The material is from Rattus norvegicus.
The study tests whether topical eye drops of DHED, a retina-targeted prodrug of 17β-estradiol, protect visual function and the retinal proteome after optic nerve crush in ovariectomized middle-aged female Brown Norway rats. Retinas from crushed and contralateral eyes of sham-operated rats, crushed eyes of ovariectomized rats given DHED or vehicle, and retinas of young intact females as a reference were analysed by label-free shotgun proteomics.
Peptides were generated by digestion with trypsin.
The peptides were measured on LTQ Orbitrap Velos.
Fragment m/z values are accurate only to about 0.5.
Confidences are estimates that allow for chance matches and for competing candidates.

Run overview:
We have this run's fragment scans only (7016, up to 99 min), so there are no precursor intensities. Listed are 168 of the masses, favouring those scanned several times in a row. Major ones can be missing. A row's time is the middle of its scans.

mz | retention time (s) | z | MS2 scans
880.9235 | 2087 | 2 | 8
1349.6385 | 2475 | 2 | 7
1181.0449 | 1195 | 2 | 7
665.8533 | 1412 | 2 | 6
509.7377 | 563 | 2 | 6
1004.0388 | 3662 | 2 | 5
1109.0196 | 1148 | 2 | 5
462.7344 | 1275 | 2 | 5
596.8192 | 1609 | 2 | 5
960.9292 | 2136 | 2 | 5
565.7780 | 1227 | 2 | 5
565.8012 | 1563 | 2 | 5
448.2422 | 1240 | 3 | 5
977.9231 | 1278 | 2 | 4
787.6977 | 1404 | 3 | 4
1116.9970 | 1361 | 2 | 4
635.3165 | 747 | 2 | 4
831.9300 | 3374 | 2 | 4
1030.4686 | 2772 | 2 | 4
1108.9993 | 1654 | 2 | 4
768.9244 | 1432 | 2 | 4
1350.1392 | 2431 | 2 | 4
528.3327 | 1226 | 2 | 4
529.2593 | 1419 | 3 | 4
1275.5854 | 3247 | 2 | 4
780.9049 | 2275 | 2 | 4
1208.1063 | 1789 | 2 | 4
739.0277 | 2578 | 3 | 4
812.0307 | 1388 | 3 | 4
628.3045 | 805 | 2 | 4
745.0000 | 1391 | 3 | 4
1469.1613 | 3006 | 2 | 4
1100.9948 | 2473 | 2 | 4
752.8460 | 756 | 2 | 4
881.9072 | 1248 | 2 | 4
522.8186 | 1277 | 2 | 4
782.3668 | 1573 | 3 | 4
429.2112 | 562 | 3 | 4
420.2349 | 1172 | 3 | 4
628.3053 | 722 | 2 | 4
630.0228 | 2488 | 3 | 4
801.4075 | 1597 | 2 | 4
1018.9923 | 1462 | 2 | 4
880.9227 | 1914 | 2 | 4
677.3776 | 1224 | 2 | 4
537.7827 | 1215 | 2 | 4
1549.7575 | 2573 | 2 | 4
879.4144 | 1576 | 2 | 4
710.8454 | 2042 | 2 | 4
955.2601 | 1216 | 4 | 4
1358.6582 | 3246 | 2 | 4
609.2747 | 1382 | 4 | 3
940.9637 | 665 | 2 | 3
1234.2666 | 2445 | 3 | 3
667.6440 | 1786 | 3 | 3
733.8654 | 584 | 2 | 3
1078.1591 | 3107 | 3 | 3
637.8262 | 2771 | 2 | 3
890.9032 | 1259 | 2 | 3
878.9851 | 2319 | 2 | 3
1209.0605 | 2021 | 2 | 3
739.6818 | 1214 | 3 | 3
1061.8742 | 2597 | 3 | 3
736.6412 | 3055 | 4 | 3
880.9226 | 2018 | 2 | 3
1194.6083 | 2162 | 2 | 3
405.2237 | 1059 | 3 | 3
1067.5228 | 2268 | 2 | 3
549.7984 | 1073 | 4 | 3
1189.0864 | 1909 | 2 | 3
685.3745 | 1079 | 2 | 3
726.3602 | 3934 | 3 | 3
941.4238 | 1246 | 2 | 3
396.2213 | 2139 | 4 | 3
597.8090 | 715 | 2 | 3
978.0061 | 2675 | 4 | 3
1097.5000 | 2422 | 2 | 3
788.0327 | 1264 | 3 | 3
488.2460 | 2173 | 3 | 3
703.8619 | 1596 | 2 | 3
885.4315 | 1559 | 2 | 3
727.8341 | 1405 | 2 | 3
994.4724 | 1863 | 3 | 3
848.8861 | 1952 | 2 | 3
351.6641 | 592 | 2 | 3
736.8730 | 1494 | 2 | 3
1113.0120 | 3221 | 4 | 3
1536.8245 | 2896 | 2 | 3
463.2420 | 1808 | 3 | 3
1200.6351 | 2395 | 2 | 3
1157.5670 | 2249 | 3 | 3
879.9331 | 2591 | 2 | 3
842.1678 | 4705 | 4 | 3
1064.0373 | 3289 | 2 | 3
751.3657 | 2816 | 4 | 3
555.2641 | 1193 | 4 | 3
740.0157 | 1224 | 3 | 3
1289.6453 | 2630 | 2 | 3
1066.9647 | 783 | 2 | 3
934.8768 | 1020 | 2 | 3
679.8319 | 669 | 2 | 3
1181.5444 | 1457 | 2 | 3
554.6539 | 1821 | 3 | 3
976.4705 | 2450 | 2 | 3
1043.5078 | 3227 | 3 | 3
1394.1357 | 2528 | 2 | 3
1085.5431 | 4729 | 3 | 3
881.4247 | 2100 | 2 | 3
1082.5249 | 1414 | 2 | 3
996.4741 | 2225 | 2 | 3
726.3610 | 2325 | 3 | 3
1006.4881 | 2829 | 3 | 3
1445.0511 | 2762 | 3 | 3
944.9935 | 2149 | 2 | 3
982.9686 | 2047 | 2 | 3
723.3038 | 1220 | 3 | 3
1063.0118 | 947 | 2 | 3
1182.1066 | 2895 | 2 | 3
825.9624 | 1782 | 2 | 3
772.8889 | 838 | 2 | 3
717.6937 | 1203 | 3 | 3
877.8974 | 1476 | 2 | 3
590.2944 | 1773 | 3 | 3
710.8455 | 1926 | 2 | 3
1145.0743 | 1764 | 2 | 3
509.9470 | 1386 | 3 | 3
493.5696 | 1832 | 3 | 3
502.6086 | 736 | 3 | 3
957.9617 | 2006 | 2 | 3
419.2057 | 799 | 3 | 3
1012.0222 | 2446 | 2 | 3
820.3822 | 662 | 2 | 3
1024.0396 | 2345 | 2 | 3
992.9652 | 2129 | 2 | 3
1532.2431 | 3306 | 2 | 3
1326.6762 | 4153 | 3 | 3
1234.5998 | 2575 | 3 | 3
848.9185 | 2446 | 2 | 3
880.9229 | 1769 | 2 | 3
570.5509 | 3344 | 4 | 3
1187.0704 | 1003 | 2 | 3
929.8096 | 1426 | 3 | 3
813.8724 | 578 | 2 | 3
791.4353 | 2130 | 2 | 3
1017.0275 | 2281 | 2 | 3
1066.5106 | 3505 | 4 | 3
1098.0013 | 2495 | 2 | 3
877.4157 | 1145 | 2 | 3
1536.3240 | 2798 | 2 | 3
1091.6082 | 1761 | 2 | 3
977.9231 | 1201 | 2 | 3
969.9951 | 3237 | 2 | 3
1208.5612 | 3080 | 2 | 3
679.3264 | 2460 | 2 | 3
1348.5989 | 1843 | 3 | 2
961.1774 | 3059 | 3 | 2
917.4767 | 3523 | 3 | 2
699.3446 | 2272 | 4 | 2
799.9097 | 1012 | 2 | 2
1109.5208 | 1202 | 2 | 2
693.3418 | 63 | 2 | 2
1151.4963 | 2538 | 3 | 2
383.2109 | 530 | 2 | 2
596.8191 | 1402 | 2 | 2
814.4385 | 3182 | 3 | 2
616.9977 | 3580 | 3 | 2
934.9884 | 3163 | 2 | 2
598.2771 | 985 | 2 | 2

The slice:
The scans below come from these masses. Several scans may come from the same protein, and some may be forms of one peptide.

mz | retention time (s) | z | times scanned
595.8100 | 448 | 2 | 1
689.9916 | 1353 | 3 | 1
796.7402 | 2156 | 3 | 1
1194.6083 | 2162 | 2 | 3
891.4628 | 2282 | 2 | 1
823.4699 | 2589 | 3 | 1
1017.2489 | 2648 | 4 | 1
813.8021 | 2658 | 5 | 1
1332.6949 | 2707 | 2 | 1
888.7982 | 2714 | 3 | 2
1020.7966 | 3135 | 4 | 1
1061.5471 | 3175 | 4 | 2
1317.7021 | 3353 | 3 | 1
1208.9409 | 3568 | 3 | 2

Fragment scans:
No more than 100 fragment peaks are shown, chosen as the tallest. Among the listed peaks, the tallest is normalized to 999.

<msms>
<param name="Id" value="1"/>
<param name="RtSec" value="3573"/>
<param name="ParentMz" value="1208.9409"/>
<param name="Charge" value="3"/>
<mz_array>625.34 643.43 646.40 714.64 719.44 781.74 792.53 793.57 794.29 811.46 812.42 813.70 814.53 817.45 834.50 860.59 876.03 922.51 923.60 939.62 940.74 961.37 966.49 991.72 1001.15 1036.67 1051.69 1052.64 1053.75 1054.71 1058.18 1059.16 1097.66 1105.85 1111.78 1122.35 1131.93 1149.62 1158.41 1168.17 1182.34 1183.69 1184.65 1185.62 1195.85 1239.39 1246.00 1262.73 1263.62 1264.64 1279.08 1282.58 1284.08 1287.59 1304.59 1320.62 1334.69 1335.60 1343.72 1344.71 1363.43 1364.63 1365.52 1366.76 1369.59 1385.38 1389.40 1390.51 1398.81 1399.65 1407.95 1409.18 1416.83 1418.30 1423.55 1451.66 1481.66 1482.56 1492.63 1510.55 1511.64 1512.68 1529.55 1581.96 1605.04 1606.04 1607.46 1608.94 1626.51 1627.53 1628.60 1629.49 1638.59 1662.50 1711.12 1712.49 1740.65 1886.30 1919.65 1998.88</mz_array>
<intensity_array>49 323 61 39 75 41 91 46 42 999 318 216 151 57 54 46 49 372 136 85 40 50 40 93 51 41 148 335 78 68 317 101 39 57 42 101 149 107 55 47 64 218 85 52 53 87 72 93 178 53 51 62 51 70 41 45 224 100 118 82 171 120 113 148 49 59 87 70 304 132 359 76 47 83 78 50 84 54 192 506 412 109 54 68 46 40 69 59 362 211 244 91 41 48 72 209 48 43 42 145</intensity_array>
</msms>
Peak annotations: 643.43 y6; 811.46 y8 +PA; 939.62 y9 +Q; 1052.64 y10 +L; 1183.69 y11 +M; 1282.58 y12 +V; 1369.59 y13 +S; 1529.55 y14 +C(+57.02); 1626.51 y15 +P; 1058.18 y19++; 1131.93 y20++ +F; 792.53 b7; 1149.62 b10 +PFL; 1262.73 b11 +L; 1363.43 b12 +T; 1510.55 b13 +F; 1998.88 b17; 1343.72 b23++; 1407.95 b24++ +Q; 625.34 y6-H2O; 922.51 y9-NH3; 1492.63 b13-H2O; 1334.69 b23-H2O++; 1398.81 b24-H2O++; 793.57 b7 iso1; 812.42 y8 iso1; 923.60 y9-NH3 iso1; 940.74 y9 iso1; 1053.75 y10 iso1; 1184.65 y11 iso1; 1364.63 b12 iso1; 1511.64 b13 iso1; 1627.53 y15 iso1
Matches:
- KLGDNTYPFLLTFPDYLPC(+57.02)SVMLQPAPQDVGK [99%]
Source protein: S-arrestin (Sag, P15887)

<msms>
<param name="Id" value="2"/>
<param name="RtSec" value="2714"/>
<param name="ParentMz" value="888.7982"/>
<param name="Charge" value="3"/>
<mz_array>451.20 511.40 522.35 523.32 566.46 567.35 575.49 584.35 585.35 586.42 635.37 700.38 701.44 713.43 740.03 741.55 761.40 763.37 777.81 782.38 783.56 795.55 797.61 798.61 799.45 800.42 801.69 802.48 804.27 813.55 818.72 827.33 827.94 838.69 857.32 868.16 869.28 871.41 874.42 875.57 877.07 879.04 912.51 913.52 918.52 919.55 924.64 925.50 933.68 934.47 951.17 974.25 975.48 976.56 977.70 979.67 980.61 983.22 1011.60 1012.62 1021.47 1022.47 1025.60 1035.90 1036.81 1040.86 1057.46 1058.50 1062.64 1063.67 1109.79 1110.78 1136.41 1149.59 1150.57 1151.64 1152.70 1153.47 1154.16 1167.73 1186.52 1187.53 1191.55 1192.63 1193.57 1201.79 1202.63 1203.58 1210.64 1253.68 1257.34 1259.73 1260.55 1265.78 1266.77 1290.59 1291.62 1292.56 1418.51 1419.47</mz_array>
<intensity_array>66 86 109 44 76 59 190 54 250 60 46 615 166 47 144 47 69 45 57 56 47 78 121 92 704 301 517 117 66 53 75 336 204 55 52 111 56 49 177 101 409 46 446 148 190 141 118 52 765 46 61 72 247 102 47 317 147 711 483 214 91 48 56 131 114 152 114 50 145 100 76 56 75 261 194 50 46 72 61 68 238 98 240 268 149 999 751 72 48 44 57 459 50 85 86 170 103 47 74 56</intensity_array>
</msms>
Peak annotations: 585.35 y5; 700.38 y6 +D; 799.45 y7 +V; 912.51 y8 +L; 1011.60 y9 +V; 1167.73 y11 +GV; 584.35 y11++; 740.03 y14++ +PVD; 1057.46 b9; 1186.52 b10 +E; 777.81 b14++; 827.33 b15++ +V; 877.07 b16++ +V; 933.68 b17++ +L; 983.22 b18++ +V; 1040.86 b19++ +D; 1259.73 b23++; 782.38 y7-NH3; 868.16 b16-H2O++; 924.64 b17-H2O++; 586.42 y5 iso1; 701.44 y6 iso1; 800.42 y7 iso1; 913.52 y8 iso1; 1012.62 y9 iso1; 1058.50 b9 iso1; 1187.53 b10 iso1
Matches:
- DYIDHVSQVEPVDGVVLVDPELVK [99%]
Source protein: S-arrestin (Sag, P15887)

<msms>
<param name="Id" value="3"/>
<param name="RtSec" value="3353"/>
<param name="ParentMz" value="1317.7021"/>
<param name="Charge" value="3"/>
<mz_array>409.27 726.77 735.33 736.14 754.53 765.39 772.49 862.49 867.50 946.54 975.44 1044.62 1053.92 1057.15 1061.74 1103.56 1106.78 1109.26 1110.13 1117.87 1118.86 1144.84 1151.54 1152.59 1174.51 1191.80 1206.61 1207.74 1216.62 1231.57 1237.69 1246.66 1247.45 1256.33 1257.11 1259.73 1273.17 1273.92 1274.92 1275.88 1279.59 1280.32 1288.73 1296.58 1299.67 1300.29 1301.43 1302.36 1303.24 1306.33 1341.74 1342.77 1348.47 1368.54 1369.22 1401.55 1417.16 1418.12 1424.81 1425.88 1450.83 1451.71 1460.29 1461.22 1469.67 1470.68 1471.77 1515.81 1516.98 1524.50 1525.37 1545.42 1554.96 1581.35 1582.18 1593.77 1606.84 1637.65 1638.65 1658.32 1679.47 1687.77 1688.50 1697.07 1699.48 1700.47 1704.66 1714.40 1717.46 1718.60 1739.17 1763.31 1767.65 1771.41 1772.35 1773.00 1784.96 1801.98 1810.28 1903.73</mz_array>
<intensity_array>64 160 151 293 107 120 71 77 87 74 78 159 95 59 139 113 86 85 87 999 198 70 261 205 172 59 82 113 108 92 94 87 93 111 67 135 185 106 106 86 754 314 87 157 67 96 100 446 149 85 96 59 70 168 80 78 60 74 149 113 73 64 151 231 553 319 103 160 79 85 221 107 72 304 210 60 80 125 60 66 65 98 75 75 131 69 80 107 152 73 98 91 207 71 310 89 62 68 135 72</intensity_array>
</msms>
Peak annotations: 409.27 y3 +VYK; 765.39 y6 +LQD; 862.49 y7 +P; 975.44 y8 +L; 1341.74 y11 +PLR; 1469.67 y12 +K; 1117.87 y19++; 1174.51 y20++ +L; 1368.54 y23++ +DC(+57.02)I; 1424.81 y24++ +L; 1460.29 y25++ +A; 1581.35 y27++ +LE; 1688.50 y29++ +TL; 1739.17 y30++ +T; 1767.65 y31++ +G; 1231.57 y33+++ +AS; 1279.59 y35+++ +GS; 1103.56 b12; 1216.62 b13 +L; 1545.42 b29++; 1593.77 b30++ +P; 1714.40 b32++ +LQ; 1772.35 b33++ +D; 1679.47 y29-H2O++; 1801.98 y32-H2O++; 772.49 b9-H2O; 1342.77 y11 iso1; 1470.68 y12 iso1
Matches:
- DGSASGTTLLEALDC(+57.02)ILPPTRPTDKPLRLPLQDVYK [99%]
Source protein: Elongation factor 1-alpha 1 (Eef1a1, P62630)

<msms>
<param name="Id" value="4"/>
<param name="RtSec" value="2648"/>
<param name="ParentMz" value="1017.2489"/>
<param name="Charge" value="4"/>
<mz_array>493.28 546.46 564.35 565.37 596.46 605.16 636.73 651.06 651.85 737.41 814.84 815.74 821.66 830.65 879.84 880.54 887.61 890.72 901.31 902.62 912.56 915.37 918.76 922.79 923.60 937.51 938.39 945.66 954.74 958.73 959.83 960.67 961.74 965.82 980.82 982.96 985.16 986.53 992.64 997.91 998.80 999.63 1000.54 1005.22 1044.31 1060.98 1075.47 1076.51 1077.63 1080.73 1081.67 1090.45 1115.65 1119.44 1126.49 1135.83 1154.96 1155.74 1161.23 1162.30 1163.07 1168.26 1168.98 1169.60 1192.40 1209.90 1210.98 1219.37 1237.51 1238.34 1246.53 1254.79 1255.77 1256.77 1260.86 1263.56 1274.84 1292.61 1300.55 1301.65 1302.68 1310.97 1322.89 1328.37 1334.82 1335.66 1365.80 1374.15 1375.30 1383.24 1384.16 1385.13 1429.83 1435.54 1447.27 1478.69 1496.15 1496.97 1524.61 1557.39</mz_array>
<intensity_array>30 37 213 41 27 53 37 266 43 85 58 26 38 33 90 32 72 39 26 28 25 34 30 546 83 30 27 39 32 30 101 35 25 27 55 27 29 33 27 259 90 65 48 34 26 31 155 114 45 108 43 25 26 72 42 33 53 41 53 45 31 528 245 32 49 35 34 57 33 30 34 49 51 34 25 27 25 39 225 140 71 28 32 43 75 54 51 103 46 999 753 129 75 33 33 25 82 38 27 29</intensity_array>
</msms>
Peak annotations: 1080.73 y10; 1383.24 y24++; 922.79 y24+++; 1496.15 y26++ +PQ(+0.98); 997.91 y26+++; 1168.26 y31+++; 493.28 b4; 564.35 b5 +A; 887.61 b8 +PPE; 1075.47 b10 +MG; 879.84 b16++; 1374.15 y24-H2O++; 959.83 y25-H2O+++ or y25-NH3+++; 565.37 b5 iso1; 1076.51 b10 iso1; 1081.67 y10 iso1
Matches:
- KVQHAPPEMGPQ(+0.98)PC(+57.02)AEASWQFFMSDKPLHLSVSLSK [45%]
- KVQHAPPEMGPQPC(+57.02)AEASWQ(+0.98)FFMSDKPLHLSVSLSK [15%]
- KVQHAPPEMGPQPC(+57.02)AEASWQFFMSDKPLHLSVSLSK at M+1 [15%]
Source protein: S-arrestin (Sag, P15887), if the peptide is right

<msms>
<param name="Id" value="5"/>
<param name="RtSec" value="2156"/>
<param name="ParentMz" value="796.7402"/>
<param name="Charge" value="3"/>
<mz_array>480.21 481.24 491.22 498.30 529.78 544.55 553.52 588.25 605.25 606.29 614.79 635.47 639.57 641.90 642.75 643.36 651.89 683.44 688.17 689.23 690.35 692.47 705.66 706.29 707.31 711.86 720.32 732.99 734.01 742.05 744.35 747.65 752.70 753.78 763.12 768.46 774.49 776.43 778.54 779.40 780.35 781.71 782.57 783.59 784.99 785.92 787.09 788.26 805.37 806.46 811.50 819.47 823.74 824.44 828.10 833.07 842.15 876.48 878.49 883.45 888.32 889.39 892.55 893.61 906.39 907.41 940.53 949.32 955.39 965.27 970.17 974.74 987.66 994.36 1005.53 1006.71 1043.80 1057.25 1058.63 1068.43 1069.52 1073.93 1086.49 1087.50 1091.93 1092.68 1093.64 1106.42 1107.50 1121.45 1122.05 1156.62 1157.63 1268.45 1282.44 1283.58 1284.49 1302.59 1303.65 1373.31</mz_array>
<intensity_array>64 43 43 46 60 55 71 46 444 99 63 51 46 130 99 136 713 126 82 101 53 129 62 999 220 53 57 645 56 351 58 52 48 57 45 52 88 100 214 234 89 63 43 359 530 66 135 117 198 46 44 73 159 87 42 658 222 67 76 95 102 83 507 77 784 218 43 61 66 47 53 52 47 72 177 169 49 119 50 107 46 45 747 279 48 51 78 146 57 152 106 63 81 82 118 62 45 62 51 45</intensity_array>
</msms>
Peak annotations: 491.22 y4; 605.25 y5 +N; 706.29 y6 +T; 805.37 y7 +V; 906.39 y8 +T; 1005.53 y9 +V; 1106.42 y10 +T; 1302.59 y12 +PV; 651.89 y12++; 876.48 b7; 1086.49 b9 +PI; 641.90 b11++ +PV; 692.47 b12++ +T; 742.05 b13++ +V; 842.15 b15++ +TV; 892.55 b16++ +T; 1057.25 b19++ +NNT; 588.25 y5-NH3; 689.23 y6-NH3; 888.32 y8-H2O; 955.39 b8-H2O; 1068.43 b9-H2O; 683.44 b12-H2O++; 732.99 b13-H2O++; 783.59 b14-H2O++; 833.07 b15-H2O++; 883.45 b16-H2O++; 606.29 y5 iso1; 707.31 y6 iso1; 806.46 y7 iso1; 907.41 y8 iso1; 1069.52 b9-H2O iso1; 1087.50 b9 iso1; 1107.50 y10 iso1; 1303.65 y12 iso1
Matches:
- EIYFHGEPIPVTVTVTNNTEK [99%]
Source protein: S-arrestin (Sag, P15887)

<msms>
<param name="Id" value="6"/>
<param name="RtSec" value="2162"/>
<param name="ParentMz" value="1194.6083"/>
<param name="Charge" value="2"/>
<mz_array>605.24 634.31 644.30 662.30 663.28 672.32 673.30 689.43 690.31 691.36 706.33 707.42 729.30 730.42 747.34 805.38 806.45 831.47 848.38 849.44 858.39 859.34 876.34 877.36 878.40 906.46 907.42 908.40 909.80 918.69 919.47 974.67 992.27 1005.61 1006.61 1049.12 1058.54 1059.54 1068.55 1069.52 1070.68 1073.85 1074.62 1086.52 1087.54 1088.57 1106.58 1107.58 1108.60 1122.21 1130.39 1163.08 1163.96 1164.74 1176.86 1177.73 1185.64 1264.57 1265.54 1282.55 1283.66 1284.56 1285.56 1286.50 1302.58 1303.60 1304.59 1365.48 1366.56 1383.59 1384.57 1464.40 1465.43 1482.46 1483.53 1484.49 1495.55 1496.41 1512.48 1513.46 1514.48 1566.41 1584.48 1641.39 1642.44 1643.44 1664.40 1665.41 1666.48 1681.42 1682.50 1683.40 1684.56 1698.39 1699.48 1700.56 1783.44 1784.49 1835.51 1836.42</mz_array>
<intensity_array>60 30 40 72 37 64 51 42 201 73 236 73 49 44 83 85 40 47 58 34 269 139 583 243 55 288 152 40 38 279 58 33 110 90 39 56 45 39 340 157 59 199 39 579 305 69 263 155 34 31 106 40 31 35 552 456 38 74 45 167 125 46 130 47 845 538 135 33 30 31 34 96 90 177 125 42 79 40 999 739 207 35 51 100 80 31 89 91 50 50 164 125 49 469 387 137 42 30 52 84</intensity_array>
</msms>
The same neutral mass as scan 5, in a different charge state and at about the same time. Shared peaks include that scan's b9, y5, y6, y7, y8, y9, y10 and y12.
Peak annotations: 605.24 y5; 706.33 y6 +T; 805.38 y7 +V; 906.46 y8 +T; 1005.61 y9 +V; 1106.58 y10 +T; 1302.58 y12 +PV; 1512.48 y14 +PI; 918.69 y17++ +HGE; 992.27 y18++ +F; 1073.85 y19++ +Y; 1130.39 y20++ +I; 690.31 b5; 747.34 b6 +G; 876.34 b7 +E; 1086.52 b9 +PI; 1282.55 b11 +PV; 1383.59 b12 +T; 1482.46 b13 +V; 1285.56 y12-NH3; 672.32 b5-H2O; 729.30 b6-H2O; 858.39 b7-H2O; 1068.55 b9-H2O; 1264.57 b11-H2O; 1365.48 b12-H2O; 662.30 a5; 848.38 a7; 1058.54 a9; 1185.64 precursor-H2O++; 691.36 b5 iso1; 707.42 y6 iso1; 806.45 y7 iso1; 859.34 b7-H2O iso1; 877.36 b7 iso1; 907.42 y8 iso1; 1006.61 y9 iso1; 1069.52 b9-H2O iso1; 1087.54 b9 iso1; 1107.58 y10 iso1; 1265.54 b11-H2O iso1; 1283.66 b11 iso1; 1286.50 y12-NH3 iso1; 1303.60 y12 iso1; 1366.56 b12-H2O iso1; 1483.53 b13 iso1; 1513.46 y14 iso1
Matches:
- EIYFHGEPIPVTVTVTNNTEK [99%]
Source protein: S-arrestin (Sag, P15887)

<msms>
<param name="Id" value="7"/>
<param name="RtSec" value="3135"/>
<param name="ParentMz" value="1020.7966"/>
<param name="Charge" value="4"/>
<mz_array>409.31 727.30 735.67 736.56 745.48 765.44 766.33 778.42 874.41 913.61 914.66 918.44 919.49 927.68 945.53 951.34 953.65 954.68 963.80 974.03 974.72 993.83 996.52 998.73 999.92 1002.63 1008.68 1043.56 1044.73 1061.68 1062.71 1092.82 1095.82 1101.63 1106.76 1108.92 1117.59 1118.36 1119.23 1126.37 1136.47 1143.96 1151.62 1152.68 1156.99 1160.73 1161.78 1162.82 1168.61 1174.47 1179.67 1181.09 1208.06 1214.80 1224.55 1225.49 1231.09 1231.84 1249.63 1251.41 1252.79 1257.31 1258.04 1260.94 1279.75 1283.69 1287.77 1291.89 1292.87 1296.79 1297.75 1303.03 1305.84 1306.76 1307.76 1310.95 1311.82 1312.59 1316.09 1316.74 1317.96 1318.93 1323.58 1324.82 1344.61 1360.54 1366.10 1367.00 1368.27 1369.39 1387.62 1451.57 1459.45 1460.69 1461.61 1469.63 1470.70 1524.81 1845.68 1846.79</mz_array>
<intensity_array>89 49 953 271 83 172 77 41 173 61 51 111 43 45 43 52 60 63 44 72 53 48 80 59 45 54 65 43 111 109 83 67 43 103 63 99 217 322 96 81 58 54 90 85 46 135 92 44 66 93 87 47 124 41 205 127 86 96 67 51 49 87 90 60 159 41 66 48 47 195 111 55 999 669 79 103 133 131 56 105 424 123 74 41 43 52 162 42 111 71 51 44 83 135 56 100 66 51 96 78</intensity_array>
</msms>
Peak annotations: 409.31 y3 +VYK; 1118.36 y19++; 1231.09 y21++ +IL; 1460.69 y25++; 1126.37 y29+++; 1208.06 y32+++ +SGT; 1279.75 y35+++ +GSA; 1317.96 y36+++ +D; 918.44 b10; 1160.73 b12 +LE; 1344.61 b14 +AL; 1305.84 b25++; 1258.04 b35+++; 1296.79 b25-H2O++; 1316.74 a14; 919.49 b10 iso1; 1161.78 b12 iso1
Matches:
- KDGSASGTTLLEALDC(+57.02)ILPPTRPTDKPLRLPLQ(+0.98)DVYK [25%]
- KDGSASGTTLLEALDC(+57.02)ILPPTRPTDKPLRLPLQDVYK at M+1 [25%]
Source protein: Elongation factor 1-alpha 1 (Eef1a1, P62630), if the peptide is right

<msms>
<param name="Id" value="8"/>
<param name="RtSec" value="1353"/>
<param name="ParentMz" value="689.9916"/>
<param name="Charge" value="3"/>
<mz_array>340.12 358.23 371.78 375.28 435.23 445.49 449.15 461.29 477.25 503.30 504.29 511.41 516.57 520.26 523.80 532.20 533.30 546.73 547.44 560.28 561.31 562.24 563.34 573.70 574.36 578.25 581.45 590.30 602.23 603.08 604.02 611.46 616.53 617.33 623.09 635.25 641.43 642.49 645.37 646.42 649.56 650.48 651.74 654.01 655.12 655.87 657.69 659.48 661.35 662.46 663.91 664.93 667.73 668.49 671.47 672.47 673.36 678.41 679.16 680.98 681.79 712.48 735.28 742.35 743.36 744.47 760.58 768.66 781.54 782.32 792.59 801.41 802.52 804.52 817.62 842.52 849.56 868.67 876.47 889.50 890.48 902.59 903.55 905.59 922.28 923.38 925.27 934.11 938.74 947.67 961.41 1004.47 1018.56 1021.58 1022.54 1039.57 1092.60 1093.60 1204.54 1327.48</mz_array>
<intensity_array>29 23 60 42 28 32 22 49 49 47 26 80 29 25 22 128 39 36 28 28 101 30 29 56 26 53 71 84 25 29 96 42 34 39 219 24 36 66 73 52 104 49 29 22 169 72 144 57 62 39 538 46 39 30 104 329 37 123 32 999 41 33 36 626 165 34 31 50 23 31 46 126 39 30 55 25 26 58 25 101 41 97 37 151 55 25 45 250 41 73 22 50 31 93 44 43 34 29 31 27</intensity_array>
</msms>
Peak annotations: 461.29 y4; 532.20 y5 +A; 645.37 y6 +I; 742.35 y7 +P; 889.50 y8 +F; 1018.56 y9 +E; 905.59 y15++; 604.02 y15+++; 934.11 y16++ +G; 623.09 y16+++; 922.28 b8; 590.30 b10++ +KE; 663.91 b11++ +F; 533.30 y5 iso1; 743.36 y7 iso1; 890.48 y8 iso1; 923.38 b8 iso1
Matches:
- SNGPENWHKEFPIANGDR [99%]
Source protein: Carbonic anhydrase 2 (Ca2, P27139)

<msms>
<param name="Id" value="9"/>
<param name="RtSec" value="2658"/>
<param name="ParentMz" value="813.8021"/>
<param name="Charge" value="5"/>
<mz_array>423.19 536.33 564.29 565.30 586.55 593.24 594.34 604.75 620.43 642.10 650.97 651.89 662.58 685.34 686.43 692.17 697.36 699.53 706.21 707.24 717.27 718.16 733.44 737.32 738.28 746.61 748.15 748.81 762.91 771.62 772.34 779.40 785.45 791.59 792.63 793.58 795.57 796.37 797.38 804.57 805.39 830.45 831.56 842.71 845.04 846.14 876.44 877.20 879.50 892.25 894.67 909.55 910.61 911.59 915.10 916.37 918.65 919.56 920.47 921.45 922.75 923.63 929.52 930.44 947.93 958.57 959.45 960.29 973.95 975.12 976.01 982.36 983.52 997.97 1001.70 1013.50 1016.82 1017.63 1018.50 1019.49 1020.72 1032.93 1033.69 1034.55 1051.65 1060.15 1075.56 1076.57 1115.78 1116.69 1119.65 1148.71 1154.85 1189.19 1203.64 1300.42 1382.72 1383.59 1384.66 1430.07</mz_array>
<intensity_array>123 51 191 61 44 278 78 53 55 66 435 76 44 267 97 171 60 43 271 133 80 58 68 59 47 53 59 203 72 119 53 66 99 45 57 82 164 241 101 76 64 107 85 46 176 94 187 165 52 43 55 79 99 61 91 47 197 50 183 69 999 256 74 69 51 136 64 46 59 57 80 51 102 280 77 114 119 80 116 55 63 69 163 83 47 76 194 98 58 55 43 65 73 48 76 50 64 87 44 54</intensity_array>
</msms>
Peak annotations: 620.43 y6; 733.44 y7 +L; 983.52 y9 +LH; 771.62 y14++; 845.04 y15++ +F; 918.65 y16++ +F; 1383.59 y24++; 922.75 y24+++; 1016.82 y27+++ +GPQ; 564.29 b5; 1018.50 b9; 650.97 b12++ +GPQ; 958.57 b18++; 1051.65 b19++ +W; 1189.19 b21++ +QF; 915.10 b17++ or b24+++; 1075.56 b10 or y18++; 565.30 b5 iso1; 1019.49 b9 iso1
Matches:
- KVQHAPPEMGPQPC(+57.02)AEASWQFFMSDKPLHLSVSLSK [99%]
Source protein: S-arrestin (Sag, P15887)

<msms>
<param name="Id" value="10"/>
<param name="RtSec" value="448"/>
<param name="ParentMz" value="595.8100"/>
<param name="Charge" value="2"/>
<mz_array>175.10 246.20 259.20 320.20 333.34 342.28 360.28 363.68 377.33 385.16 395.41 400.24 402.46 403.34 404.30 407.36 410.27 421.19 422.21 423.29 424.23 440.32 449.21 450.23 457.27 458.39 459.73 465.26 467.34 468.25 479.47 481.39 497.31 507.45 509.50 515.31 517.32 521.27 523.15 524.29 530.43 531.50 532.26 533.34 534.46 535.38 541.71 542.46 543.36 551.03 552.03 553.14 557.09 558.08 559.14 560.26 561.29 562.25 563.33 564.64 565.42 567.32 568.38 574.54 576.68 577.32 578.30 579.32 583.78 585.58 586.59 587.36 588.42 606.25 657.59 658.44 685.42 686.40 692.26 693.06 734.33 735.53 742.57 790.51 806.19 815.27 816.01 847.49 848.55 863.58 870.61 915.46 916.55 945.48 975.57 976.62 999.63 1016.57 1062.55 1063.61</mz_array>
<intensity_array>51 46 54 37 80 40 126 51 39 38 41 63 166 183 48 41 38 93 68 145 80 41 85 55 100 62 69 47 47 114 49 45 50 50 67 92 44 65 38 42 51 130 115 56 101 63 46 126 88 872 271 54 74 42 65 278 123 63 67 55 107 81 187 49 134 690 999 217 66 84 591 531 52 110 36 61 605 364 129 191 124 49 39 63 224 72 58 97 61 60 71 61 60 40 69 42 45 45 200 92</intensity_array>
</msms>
Peak annotations: 175.10 y1 +R; 246.20 y2 +A; 333.34 y3 +S; 606.25 y6 +GSE; 734.33 y7 +Q; 847.49 y8 +L; 975.57 y9 +Q; 1062.55 y10 +S; 457.27 b4; 585.58 b5 +Q; 945.48 b9; 1016.57 b10 +A; 440.32 b4-NH3; 567.32 b5-H2O; 568.38 b5-NH3; 586.59 precursor-H2O++; 735.53 y7 iso1; 848.55 y8 iso1; 976.62 y9 iso1; 1063.61 y10 iso1
Matches:
- KSQLQGSESAR [99%]
Source protein: Hepatoma-derived growth factor-related protein 2 (Hdgfl2, Q925G1)

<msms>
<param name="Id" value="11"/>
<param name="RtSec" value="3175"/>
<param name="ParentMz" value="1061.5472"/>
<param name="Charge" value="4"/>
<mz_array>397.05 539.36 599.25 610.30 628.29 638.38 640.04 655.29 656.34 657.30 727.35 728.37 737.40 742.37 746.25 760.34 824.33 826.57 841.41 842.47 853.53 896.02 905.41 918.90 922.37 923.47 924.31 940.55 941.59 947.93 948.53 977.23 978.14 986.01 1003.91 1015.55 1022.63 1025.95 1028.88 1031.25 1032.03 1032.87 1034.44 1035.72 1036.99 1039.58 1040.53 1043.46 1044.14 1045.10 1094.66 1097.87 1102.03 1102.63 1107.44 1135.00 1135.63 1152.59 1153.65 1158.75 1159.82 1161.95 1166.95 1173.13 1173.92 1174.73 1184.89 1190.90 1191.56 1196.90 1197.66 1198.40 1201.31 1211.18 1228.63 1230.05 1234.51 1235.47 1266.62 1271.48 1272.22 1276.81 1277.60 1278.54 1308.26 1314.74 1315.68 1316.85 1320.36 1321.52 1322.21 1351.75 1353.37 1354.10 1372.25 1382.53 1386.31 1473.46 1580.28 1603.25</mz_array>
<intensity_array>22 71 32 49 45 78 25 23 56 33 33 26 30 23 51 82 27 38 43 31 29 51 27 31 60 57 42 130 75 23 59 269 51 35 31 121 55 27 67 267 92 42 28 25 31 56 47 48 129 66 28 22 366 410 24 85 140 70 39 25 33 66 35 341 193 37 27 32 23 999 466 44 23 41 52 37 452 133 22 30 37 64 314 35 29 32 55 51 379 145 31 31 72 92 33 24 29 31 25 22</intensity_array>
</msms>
Peak annotations: 760.34 y7; 1320.36 y23++; 977.23 y26+++ +SSD; 1031.25 y27+++ +Y; 1102.03 y29+++ +VL; 1135.00 y30+++ +V; 1173.13 y31+++ +N; 1196.90 y32+++ +A; 1234.51 y33+++ +I; 656.34 b6; 727.35 b7 +A; 841.41 b8 +N; 940.55 b9 +V; 1039.58 b10 +V; 1152.59 b11 +L; 1315.68 b12 +Y; 1015.55 b18++; 742.37 y7-H2O; 638.38 b6-H2O; 1135.63 b11-NH3; 941.59 b9 iso1; 1040.53 b10 iso1; 1153.65 b11 iso1; 1316.85 b12 iso1
Matches:
- VSVEQIANVVLYSSDYYVKPVASEETQEKVQPNSTLTK [99%]
Source protein: S-arrestin (Sag, P15887)

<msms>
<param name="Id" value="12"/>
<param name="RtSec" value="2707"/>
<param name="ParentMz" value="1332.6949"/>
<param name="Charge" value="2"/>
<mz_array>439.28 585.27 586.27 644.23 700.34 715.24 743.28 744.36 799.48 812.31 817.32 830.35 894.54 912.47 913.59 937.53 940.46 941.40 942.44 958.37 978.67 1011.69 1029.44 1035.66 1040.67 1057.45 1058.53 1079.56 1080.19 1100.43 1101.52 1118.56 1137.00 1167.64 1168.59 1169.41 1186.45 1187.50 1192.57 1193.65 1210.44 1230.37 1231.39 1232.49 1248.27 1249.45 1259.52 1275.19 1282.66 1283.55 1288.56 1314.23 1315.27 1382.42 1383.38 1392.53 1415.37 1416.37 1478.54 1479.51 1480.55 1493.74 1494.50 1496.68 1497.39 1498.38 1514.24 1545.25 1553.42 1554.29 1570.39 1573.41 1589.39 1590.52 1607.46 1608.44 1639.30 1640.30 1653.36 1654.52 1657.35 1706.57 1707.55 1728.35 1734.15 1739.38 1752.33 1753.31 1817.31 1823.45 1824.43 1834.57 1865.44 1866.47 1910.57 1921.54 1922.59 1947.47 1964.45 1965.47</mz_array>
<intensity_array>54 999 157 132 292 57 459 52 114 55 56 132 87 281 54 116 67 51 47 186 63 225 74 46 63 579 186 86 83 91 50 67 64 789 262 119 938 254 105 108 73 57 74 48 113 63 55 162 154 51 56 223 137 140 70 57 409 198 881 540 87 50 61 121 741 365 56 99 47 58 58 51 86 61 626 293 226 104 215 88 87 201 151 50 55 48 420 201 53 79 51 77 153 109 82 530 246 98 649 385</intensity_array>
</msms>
The same neutral mass as scan 2, at another charge and at about the same time. Recurring here: scan 2's b9, b10, b23++, y5, y6, y7, y8 and y11.
Peak annotations: 585.27 y5; 700.34 y6 +D; 799.48 y7 +V; 912.47 y8 +L; 1167.64 y11 +GVV; 1282.66 y12 +D; 1079.56 y20++; 1137.00 y21++ +D; 1193.65 y22++ +I; 1275.19 y23++ +Y; 644.23 b5; 743.28 b6 +V; 830.35 b7 +S; 958.37 b8 +Q; 1057.45 b9 +V; 1186.45 b10 +E; 1283.55 b11 +P; 1259.52 b23++; 894.54 y8-H2O; 812.31 b7-H2O; 940.46 b8-H2O; 715.24 a6; 1029.44 a9; 586.27 y5 iso1; 744.36 b6 iso1; 913.59 y8 iso1; 1058.53 b9 iso1; 1168.59 y11 iso1; 1187.50 b10 iso1
Matches:
- DYIDHVSQVEPVDGVVLVDPELVK [99%]
Source protein: S-arrestin (Sag, P15887)

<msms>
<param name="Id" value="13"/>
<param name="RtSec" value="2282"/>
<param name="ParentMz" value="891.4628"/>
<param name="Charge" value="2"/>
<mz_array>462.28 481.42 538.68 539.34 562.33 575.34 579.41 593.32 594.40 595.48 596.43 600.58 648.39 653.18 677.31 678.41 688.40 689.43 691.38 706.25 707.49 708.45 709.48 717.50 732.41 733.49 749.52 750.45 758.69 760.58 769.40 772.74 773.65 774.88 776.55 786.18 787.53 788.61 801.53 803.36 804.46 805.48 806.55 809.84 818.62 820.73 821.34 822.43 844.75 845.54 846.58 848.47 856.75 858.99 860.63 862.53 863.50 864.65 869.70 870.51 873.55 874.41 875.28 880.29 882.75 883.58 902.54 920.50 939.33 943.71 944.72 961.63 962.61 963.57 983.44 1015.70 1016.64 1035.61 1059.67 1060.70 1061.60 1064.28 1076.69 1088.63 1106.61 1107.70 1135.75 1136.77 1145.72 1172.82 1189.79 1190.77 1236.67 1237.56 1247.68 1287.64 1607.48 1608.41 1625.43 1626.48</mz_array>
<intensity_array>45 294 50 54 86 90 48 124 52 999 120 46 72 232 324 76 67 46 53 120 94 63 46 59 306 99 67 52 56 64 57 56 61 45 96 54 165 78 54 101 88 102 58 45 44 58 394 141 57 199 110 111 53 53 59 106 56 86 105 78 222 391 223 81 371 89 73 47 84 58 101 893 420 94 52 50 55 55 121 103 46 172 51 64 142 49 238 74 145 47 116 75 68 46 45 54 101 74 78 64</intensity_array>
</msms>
Peak annotations: 579.41 y4; 749.52 y6 +GL; 862.53 y7 +I; 961.63 y8 +V; 481.42 y8++; 1076.69 y9 +D; 1189.79 y10 +I; 595.48 y10++; 653.18 y11++ +D; 593.32 b5; 706.25 b6 +I; 821.34 b7 +D; 920.50 b8 +V; 562.33 y4-NH3; 732.41 y6-NH3; 845.54 y7-NH3; 943.71 y8-H2O; 1059.67 y9-NH3; 575.34 b5-H2O; 688.40 b6-H2O; 803.36 b7-H2O; 902.54 b8-H2O; 882.75 precursor-H2O++; 594.40 b5 iso1; 733.49 y6-NH3 iso1; 822.43 b7 iso1; 846.58 y7-NH3 iso1; 863.50 y7 iso1; 962.61 y8 iso1; 1060.70 y9-NH3 iso1; 1190.77 y10 iso1
Matches:
- YGQEDIDVIGLTFRR [99%]
Source protein: S-arrestin (Sag, P15887)

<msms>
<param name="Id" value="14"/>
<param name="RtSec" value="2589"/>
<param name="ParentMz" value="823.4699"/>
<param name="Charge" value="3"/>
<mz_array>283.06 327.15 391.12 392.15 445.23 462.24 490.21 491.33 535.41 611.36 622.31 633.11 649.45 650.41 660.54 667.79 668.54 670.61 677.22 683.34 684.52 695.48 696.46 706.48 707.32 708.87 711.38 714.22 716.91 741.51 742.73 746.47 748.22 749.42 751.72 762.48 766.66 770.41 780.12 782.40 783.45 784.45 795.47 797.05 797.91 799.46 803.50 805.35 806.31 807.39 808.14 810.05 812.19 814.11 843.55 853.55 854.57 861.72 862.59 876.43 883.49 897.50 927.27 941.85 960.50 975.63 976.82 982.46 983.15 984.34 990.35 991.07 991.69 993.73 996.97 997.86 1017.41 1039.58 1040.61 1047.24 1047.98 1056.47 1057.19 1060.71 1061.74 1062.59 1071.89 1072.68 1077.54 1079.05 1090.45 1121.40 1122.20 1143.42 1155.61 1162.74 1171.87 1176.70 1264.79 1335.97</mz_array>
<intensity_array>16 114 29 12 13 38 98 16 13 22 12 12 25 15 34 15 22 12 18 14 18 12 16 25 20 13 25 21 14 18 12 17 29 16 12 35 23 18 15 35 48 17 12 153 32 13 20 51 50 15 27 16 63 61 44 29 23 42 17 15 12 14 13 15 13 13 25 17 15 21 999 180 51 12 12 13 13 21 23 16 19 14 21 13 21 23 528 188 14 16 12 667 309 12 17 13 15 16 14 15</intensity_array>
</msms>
Peak annotations: 714.22 y13++; 843.55 y16++ +GAM; 990.35 y19++ +PPV; 660.54 y19+++; 1071.89 y20++ +Y; 1121.40 y21++ +V; 327.15 b3 +VQV; 490.21 b4 +Y; 783.45 b7 +PPV; 649.45 b13++; 1062.59 y20-H2O++; 462.24 a4; 491.33 b4 iso1; 784.45 b7 iso1
Matches:
- VQVYPPVGAMSAPTQLQLSLLKK [90%]
Source protein: S-arrestin (Sag, P15887)

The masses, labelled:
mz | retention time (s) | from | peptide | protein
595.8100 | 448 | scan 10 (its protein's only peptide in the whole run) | KSQLQGSESAR | Hdgfl2 (rests on one peptide)
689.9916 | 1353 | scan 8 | SNGPENWHKEFPIANGDR | Ca2
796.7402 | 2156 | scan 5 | EIYFHGEPIPVTVTVTNNTEK | Sag
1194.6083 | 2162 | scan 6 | EIYFHGEPIPVTVTVTNNTEK | Sag
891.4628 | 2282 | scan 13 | YGQEDIDVIGLTFRR | Sag
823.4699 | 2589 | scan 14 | VQVYPPVGAMSAPTQLQLSLLKK | Sag
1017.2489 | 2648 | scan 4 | KVQHAPPEMGPQ(+0.98)PC(+57.02)AEASWQFFMSDKPLHLSVSLSK (only a guess) | Sag, if the peptide is right
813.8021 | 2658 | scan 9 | KVQHAPPEMGPQPC(+57.02)AEASWQFFMSDKPLHLSVSLSK | Sag
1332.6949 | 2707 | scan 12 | DYIDHVSQVEPVDGVVLVDPELVK | Sag
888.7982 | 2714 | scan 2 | DYIDHVSQVEPVDGVVLVDPELVK | Sag
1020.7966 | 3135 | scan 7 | KDGSASGTTLLEALDC(+57.02)ILPPTRPTDKPLRLPLQ(+0.98)DVYK (only a guess) | Eef1a1, if the peptide is right
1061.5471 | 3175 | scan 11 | VSVEQIANVVLYSSDYYVKPVASEETQEKVQPNSTLTK | Sag
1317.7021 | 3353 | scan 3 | DGSASGTTLLEALDC(+57.02)ILPPTRPTDKPLRLPLQDVYK | Eef1a1
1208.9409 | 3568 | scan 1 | KLGDNTYPFLLTFPDYLPC(+57.02)SVMLQPAPQDVGK | Sag

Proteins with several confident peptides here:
- Scans 1, 2, 5, 6, 9, 11, 12, 13 and 14: 7 peptides of S-arrestin (Sag, P15887). These scans cover residues 31-54, 68-82, 89-142, 177-233 and 240-277 of its 403 residues. Scan 4 may belong here too.